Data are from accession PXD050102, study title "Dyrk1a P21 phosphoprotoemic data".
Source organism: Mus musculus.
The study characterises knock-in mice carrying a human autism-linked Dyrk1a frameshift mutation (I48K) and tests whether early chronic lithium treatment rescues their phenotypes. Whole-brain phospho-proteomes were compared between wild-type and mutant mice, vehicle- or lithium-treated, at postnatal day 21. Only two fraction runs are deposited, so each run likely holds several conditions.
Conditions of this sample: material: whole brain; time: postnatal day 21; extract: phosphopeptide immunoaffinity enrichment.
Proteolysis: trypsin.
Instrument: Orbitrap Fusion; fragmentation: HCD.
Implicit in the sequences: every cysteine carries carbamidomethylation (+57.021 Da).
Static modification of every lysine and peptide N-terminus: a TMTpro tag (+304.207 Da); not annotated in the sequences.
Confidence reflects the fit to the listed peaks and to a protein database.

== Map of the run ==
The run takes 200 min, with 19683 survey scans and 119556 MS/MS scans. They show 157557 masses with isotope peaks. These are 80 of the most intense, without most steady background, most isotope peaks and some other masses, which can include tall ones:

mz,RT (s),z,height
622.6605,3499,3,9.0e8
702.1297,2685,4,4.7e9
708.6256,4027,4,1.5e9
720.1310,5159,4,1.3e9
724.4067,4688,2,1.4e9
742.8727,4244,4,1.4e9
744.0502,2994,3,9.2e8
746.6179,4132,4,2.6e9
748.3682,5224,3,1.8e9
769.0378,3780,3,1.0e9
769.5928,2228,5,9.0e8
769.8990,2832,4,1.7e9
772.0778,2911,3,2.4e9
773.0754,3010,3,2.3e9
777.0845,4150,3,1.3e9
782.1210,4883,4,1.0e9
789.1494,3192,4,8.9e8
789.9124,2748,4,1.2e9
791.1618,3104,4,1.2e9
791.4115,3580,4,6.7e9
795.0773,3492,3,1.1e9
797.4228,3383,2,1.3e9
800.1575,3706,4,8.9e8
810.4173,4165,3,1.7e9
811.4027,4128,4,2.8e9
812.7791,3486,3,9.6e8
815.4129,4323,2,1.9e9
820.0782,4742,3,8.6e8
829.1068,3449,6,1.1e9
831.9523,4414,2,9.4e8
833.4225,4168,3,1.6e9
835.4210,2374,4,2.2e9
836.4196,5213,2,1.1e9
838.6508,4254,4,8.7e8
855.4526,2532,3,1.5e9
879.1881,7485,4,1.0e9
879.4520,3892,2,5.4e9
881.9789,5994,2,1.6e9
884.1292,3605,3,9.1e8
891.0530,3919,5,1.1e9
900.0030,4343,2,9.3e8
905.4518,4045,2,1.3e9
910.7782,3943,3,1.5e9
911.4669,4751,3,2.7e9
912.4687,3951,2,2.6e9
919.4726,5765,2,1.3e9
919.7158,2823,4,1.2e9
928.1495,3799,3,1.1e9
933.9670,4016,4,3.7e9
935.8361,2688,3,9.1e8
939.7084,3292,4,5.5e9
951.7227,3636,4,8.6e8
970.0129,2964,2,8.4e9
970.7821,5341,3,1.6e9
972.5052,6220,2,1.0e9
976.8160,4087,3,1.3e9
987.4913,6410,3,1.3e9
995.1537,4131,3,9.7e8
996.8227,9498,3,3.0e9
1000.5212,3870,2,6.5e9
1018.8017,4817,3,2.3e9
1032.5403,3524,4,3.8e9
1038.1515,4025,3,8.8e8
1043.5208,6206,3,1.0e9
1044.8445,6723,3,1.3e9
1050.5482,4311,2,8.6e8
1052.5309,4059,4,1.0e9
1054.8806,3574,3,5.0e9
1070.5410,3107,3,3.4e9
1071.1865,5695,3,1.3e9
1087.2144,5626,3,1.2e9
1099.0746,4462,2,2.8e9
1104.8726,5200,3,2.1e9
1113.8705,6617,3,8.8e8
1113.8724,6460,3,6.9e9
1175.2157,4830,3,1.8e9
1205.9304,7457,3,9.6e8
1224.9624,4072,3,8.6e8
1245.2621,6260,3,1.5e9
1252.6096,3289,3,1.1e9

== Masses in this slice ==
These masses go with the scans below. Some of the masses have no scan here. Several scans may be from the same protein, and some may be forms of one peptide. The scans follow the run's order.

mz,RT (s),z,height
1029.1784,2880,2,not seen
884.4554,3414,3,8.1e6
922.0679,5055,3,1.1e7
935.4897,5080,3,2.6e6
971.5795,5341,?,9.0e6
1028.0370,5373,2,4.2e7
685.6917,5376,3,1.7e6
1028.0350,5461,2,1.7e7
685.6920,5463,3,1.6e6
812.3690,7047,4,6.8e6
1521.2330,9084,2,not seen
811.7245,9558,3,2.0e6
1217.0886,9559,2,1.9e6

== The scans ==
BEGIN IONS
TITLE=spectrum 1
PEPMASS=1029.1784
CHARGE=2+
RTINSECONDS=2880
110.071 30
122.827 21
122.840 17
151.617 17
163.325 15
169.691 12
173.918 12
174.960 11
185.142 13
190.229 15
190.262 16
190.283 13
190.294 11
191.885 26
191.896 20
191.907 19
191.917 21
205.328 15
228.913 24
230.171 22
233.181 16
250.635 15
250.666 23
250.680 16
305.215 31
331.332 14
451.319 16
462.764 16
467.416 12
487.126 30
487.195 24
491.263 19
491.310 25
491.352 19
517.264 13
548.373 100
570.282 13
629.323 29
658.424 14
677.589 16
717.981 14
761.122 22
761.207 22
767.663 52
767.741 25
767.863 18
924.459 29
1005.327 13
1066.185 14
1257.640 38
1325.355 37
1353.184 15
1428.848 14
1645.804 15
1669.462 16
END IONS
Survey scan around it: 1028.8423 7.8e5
Explained peaks: -
Likeliest peptide: no confident match

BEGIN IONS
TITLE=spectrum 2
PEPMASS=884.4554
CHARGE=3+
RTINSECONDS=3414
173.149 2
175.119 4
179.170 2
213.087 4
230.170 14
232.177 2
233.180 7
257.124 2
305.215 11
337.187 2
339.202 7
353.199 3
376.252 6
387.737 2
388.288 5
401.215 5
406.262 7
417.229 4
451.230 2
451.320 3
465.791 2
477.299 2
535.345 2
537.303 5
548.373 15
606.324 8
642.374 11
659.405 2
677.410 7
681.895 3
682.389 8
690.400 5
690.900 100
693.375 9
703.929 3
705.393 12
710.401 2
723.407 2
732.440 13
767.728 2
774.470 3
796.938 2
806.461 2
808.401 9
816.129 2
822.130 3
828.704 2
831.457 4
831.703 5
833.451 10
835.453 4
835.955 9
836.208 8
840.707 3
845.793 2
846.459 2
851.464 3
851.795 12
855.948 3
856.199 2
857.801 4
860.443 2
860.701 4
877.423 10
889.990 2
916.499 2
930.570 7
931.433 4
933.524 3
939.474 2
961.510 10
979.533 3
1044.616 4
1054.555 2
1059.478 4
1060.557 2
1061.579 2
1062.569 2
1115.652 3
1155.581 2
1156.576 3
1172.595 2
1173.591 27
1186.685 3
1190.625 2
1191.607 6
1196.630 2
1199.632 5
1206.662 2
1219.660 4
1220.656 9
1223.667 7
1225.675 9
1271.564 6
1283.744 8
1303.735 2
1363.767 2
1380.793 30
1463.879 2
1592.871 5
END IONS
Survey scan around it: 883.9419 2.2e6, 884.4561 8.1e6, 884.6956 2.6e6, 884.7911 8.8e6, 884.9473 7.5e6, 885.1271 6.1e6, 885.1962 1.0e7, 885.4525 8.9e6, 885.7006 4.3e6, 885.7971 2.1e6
Explained peaks:
175.119 → y1
401.215 → y3
930.570 → y5
465.791 → y5(2+)
1044.616 → y6
1115.652 → y7
1186.685 → y8
1283.744 → y9
642.374 → y9(2+)
1380.793 → y10
690.900 → y10(2+)
1592.871 → y12
796.938 → y12(2+)
406.262 → b1
537.303 → b2
931.433 → b5
1059.478 → b6
1271.564 → b8
1363.767 → y10-17
681.895 → y10-18(2+)
682.389 → y10-17(2+)
606.324 → b3-98
705.393 → b4-98
833.451 → b5-98
961.510 → b6-98
1173.591 → b8-98
851.795 → parent-98(3+)
213.087 → internal PD
257.124 → internal QQ
337.187 → internal PPAA
451.230 → internal PPAAN
659.405 → internal KPE
305.215 → intact tag
Likeliest peptide: TMS(ph)VQQPDPPAANPKPER 0.99

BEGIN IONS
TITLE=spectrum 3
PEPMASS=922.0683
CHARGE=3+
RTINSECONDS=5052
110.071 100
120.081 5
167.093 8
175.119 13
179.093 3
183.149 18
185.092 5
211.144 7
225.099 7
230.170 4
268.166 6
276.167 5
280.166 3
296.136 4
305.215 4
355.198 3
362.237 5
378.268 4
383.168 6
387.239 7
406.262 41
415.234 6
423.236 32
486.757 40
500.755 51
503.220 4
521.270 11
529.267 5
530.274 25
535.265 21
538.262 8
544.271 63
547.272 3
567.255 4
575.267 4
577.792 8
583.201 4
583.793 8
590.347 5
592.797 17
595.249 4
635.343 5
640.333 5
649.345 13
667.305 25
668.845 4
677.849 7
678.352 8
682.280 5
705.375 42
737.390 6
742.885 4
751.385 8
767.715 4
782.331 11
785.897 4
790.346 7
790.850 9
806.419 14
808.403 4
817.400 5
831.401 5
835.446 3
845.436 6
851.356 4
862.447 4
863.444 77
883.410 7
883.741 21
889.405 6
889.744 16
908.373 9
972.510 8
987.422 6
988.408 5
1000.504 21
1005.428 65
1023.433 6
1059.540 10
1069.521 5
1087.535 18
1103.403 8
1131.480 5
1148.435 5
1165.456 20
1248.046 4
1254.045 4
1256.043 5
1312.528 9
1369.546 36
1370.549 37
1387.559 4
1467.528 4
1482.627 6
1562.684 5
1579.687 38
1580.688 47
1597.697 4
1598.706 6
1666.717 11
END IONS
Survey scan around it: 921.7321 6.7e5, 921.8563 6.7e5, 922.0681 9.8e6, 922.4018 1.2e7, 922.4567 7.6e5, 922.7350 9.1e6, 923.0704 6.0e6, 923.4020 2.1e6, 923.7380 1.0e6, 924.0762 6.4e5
Explained peaks:
175.119 → y1
276.167 → y2
423.236 → y3
538.262 → y4
667.305 → y5
782.331 → y6
1103.403 → y9
1467.528 → y12
406.262 → b1
590.347 → b3
705.375 → b4
806.419 → b5
863.444 → b6
1000.504 → b7
500.755 → b7(2+)
1087.535 → b8
544.271 → b8(2+)
592.797 → b9(2+)
649.345 → b10(2+)
677.849 → b11(2+)
751.385 → b12(2+)
831.401 → b13(2+)
851.356 → y7-98
908.373 → y8-98
1005.428 → y9-98
503.220 → y9-98(2+)
1165.456 → y10-98
1312.528 → y11-98
1369.546 → y12-98
1482.627 → y13-98
1579.687 → y14-98
790.346 → y14-98(2+)
1666.717 → y15-98
845.436 → b6-18
1069.521 → b8-18
535.265 → b8-18(2+)
583.793 → b9-18(2+)
640.333 → b10-18(2+)
668.845 → b11-18(2+)
378.268 → a1
835.446 → a6
972.510 → a7
1059.540 → a8
889.405 → parent-98(3+)
183.149 → internal PI-28
185.092 → internal PS
211.144 → internal PI
225.099 → internal HS
268.166 → internal PIG
296.136 → internal TGH
355.198 → internal SPIG
383.168 → internal TGHS
415.234 → internal PIGF
575.267 → internal PIGFC
595.249 → internal PSDTGH
110.071 → H immonium
120.081 → F immonium
305.215 → intact tag
678.352 → b11(2+) iso1
790.850 → y14-98(2+) iso1
889.744 → parent-98(3+) iso1
1370.549 → y12-98 iso1
1580.688 → y14-98 iso1
Likeliest peptide: TPSDTGHSPIGFCPGS(ph)DEDFTR 0.99

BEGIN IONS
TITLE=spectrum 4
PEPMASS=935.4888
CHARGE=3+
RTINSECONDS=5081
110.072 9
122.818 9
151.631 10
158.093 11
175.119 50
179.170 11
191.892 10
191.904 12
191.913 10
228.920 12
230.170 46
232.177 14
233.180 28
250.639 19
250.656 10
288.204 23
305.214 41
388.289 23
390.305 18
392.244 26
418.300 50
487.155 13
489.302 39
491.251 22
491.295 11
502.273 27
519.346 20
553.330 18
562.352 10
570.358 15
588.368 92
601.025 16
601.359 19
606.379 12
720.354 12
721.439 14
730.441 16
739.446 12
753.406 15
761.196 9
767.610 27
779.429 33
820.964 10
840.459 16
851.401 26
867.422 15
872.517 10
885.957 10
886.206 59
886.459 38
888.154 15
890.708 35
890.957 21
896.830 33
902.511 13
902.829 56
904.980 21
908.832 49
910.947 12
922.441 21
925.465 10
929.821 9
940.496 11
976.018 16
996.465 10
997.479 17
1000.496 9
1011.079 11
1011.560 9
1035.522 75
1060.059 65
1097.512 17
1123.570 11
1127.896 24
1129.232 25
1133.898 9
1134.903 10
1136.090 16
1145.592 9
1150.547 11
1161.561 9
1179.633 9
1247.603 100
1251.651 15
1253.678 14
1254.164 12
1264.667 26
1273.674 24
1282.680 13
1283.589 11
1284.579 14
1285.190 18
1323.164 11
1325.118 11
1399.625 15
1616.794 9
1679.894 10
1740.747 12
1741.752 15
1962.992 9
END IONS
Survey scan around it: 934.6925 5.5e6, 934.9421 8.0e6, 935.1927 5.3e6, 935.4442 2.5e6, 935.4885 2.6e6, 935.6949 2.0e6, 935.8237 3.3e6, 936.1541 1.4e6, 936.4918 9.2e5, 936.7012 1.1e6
Explained peaks:
175.119 → y1
502.273 → y5
851.401 → y8
922.441 → y9
1035.522 → y10
1150.547 → y11
1247.603 → y12
1679.894 → y13
840.459 → y13(2+)
904.980 → y14(2+)
940.496 → y15(2+)
976.018 → y16(2+)
1060.059 → y18(2+)
418.300 → b1
519.346 → b2
925.465 → b6
779.429 → b9(2+)
1251.651 → b18(2+)
158.093 → y1-17
588.368 → b3-98
730.441 → b9-98(2+)
390.305 → a1
902.829 → parent-98(3+)
929.821 → parent-17(3+)
872.517 → internal PAAAEK
305.214 → intact tag
Likeliest peptide: LTS(ph)PAAAEKPDLAGYEAQGAR 0.99

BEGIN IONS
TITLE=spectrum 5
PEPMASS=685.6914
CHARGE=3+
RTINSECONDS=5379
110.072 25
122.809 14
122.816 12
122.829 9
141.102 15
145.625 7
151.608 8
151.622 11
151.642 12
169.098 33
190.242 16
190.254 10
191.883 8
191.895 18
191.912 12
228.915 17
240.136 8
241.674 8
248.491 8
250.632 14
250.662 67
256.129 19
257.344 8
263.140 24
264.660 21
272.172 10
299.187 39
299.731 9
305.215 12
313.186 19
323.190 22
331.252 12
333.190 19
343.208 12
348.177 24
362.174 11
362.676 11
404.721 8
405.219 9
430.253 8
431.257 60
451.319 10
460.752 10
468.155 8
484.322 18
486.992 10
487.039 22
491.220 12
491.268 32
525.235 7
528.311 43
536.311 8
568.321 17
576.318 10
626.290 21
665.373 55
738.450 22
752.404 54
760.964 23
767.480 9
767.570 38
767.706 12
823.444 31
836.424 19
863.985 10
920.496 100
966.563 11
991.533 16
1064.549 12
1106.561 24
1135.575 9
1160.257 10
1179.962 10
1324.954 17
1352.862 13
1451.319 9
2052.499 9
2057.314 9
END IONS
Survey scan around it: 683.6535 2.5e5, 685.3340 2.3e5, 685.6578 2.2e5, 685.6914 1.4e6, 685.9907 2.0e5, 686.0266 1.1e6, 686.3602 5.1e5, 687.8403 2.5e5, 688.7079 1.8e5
Explained peaks:
272.172 → y2
343.208 → y3
568.321 → y5
665.373 → y6
333.190 → y6(2+)
752.404 → y7
823.444 → y8
920.496 → y9
460.752 → y9(2+)
991.533 → y10
1106.561 → y11
626.290 → b3
836.424 → b5
1135.575 → b8
431.257 → b2-98
528.311 → b3-98
738.450 → b5-98
966.563 → b7-98
240.136 → internal APA
256.129 → internal PAS
536.311 → internal PPLLD
305.215 → intact tag
Likeliest peptide: GS(ph)PPLLDAPASPPQAPR 0.99

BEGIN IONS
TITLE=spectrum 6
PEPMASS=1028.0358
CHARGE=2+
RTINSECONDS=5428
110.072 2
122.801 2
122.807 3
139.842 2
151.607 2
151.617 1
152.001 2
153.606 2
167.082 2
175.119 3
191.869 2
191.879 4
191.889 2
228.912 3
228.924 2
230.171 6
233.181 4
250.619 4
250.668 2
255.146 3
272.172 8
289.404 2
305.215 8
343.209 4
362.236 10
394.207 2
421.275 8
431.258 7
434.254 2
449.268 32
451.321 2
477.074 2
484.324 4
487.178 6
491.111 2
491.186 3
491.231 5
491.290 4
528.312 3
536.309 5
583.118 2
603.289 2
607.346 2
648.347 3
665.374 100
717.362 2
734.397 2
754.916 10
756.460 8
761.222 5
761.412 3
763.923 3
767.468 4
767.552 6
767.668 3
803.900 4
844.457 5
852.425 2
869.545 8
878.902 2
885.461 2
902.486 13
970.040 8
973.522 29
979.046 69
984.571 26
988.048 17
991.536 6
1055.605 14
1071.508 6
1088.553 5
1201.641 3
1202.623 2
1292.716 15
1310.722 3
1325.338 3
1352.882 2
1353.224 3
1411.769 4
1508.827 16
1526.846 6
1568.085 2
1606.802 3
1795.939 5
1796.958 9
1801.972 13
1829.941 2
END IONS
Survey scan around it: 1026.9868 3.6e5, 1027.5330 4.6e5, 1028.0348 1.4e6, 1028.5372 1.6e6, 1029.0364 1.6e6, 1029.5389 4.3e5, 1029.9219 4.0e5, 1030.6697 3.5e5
Same neutral mass as scan 5, at another charge. A modification may sit on another residue here, which would move the fragments between the two sites. Recurring here: that scan's y2, y3 and y6.
Explained peaks:
175.119 → y1
272.172 → y2
343.209 → y3
665.374 → y6
1071.508 → y10
1606.802 → y15
803.900 → y15(2+)
362.236 → b1
449.268 → b2
756.460 → b5
869.545 → b6
984.571 → b7
1055.605 → b8
255.146 → y2-17
648.347 → y6-17
734.397 → y7-98
902.486 → y9-98
973.522 → y10-98
1088.553 → y11-98
1201.641 → y12-98
1411.769 → y14-98
1508.827 → y15-98
754.916 → y15-98(2+)
431.258 → b2-18
528.312 → b3-18
1292.716 → b11-98
421.275 → a2
979.046 → parent-98(2+)
394.207 → internal PPQA
536.309 → internal PPLLD
607.346 → internal PPLLDA
305.215 → intact tag
Likeliest peptide: GSPPLLDAPAS(ph)PPQAPR 0.99

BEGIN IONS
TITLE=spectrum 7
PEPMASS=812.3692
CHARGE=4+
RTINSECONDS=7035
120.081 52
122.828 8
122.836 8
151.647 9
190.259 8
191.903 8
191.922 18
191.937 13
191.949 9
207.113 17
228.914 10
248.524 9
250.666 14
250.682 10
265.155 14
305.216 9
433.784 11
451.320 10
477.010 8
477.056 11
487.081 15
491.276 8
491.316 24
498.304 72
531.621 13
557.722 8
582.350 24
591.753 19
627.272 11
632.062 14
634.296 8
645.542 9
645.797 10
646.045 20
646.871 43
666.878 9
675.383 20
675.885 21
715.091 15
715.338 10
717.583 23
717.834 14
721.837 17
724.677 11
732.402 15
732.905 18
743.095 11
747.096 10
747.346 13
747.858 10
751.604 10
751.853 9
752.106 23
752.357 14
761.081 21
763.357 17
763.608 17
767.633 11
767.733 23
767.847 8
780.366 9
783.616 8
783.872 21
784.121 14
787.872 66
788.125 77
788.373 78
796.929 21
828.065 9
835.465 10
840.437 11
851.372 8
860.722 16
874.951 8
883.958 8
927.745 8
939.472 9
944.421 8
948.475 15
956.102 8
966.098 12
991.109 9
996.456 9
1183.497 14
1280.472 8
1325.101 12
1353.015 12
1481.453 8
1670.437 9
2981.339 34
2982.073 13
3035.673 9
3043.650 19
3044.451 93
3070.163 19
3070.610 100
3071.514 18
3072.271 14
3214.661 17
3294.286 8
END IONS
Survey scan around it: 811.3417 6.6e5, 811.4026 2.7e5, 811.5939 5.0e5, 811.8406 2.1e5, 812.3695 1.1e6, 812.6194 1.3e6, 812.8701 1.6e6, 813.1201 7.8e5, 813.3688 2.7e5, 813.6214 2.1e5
Explained peaks: -
Likeliest peptide: no reliable match

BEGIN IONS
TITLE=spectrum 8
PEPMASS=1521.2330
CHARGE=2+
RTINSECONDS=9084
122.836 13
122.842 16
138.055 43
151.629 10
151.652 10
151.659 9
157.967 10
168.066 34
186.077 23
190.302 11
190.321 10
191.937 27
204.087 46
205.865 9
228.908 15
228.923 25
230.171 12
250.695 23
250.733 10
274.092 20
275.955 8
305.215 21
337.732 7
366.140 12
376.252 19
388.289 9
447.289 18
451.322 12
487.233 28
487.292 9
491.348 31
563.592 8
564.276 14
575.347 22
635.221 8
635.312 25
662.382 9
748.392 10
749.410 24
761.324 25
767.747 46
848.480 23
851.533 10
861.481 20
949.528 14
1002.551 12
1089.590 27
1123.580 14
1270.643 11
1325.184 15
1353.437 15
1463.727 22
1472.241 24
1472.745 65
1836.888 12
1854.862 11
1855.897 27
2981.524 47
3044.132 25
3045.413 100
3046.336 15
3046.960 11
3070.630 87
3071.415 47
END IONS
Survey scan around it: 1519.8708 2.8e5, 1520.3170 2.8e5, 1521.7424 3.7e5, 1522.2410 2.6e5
Explained peaks:
564.276 → y5
635.312 → y6
748.392 → y7
861.481 → y8
1123.580 → y10
1270.643 → y11
376.252 → b1
447.289 → b2
575.347 → b3
662.382 → b4
749.410 → b5
848.480 → b6
949.528 → b7
1836.888 → y16-18
1002.551 → b8-18
1089.590 → b9-98
1472.241 → parent-98(2+)
305.215 → intact tag
1472.745 → parent-98(2+) iso1
Likeliest peptide: AAQSSVTAS(ph)PQTEEFFDLIASSQSR 0.98

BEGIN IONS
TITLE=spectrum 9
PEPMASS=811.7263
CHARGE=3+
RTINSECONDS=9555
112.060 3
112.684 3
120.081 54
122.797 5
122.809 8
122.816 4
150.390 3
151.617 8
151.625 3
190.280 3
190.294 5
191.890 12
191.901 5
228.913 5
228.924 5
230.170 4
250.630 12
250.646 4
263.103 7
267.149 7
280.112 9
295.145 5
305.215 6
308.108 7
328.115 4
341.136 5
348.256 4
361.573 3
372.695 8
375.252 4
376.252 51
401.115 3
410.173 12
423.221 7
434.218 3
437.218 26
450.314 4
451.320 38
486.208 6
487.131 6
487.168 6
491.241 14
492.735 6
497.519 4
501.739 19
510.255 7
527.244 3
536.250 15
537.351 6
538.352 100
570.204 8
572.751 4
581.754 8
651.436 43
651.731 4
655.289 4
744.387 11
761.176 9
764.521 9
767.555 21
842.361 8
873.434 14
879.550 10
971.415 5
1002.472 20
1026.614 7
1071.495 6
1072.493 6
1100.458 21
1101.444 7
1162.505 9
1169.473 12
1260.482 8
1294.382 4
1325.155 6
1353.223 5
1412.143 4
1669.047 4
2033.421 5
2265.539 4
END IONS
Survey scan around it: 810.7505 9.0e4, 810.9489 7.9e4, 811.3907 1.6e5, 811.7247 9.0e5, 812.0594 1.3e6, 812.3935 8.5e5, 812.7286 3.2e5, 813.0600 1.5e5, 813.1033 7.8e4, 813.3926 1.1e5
Explained peaks:
451.320 → y1
538.352 → y2
651.436 → y3
764.521 → y4
879.550 → y5
1026.614 → y6
376.252 → b1
842.361 → b5
971.415 → b6
1100.458 → b7
1260.482 → b8
744.387 → b5-98
873.434 → b6-98
1002.472 → b7-98
1162.505 → b8-98
348.256 → a1
263.103 → internal FD
267.149 → internal FF-28
280.112 → internal CF-28
295.145 → internal FF
308.108 → internal CF
410.173 → internal FFD
570.204 → internal CFFD
120.081 → F immonium
305.215 → intact tag
Likeliest peptide: APS(ph)SDEECFFDLLSK 0.55 or APSS(ph)DEECFFDLLSK 0.45
Localization is not certain.

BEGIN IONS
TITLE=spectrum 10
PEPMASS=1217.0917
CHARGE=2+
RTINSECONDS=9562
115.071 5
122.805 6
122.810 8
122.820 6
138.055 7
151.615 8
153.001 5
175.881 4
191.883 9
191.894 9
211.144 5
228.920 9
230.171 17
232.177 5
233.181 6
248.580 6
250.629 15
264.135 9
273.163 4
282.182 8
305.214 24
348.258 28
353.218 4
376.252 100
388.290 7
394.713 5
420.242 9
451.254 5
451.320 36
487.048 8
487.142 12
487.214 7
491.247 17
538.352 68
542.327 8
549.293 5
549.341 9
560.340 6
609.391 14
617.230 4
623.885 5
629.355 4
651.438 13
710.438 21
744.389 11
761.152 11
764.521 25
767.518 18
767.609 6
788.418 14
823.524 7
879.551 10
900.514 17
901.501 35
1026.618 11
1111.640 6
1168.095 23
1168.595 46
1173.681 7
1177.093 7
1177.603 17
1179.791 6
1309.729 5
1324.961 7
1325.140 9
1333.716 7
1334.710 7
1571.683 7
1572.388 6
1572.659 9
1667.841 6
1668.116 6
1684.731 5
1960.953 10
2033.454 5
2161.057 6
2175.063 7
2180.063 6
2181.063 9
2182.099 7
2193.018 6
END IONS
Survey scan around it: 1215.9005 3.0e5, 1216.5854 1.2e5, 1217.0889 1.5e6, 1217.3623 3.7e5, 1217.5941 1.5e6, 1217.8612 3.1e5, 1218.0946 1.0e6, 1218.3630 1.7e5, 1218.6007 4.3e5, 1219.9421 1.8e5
Explained peaks:
451.320 → y1
538.352 → y2
651.438 → y3
764.521 → y4
879.551 → y5
1026.618 → y6
1173.681 → y7
1333.716 → y8
376.252 → b1
560.340 → b3
542.327 → b3-18
629.355 → b4-98
744.389 → b5-98
348.258 → a1
1168.095 → parent-98(2+)
305.214 → intact tag
1168.595 → parent-98(2+) iso1
1334.710 → y8 iso1
Likeliest peptide: APSS(ph)DEECFFDLLSK 0.90 or APS(ph)SDEECFFDLLSK 0.10
Localization is not certain.

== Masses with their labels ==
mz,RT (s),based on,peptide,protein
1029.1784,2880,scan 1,unassigned,-
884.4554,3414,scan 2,TMS(ph)VQQPDPPAANPKPER,Pitpnm3
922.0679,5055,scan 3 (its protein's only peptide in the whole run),TPSDTGHSPIGFCPGS(ph)DEDFTR,Sybu (rests on one peptide)
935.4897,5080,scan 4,LTS(ph)PAAAEKPDLAGYEAQGAR,Gpsm1
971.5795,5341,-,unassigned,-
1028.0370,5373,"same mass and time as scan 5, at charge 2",GS(ph)PPLLDAPASPPQAPR,Pitpnm3
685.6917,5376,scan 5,GS(ph)PPLLDAPASPPQAPR,Pitpnm3
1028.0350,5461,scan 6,GSPPLLDAPAS(ph)PPQAPR,Pitpnm3
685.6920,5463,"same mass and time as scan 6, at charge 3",GSPPLLDAPAS(ph)PPQAPR,Pitpnm3
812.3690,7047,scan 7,unassigned,-
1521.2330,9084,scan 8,AAQSSVTAS(ph)PQTEEFFDLIASSQSR,Gpsm1
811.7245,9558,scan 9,APS(ph)SDEECFFDLLSK (site uncertain),Gpsm1
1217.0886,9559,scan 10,APSS(ph)DEECFFDLLSK (site uncertain),Gpsm1

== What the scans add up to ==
- Scans 2, 5 and 6: 2 peptides of Membrane-associated phosphatidylinositol transfer protein 3 (Pitpnm3, Q3UHE1). These scans cover residues 494-510 and 926-943 of its 974 residues.
- Scans 4, 8, 9 and 10: 3 peptides of G-protein-signaling modulator 1 (Gpsm1, Q6IR34). These scans cover residues 382-402, 488-502 and 535-559 of its 673 residues.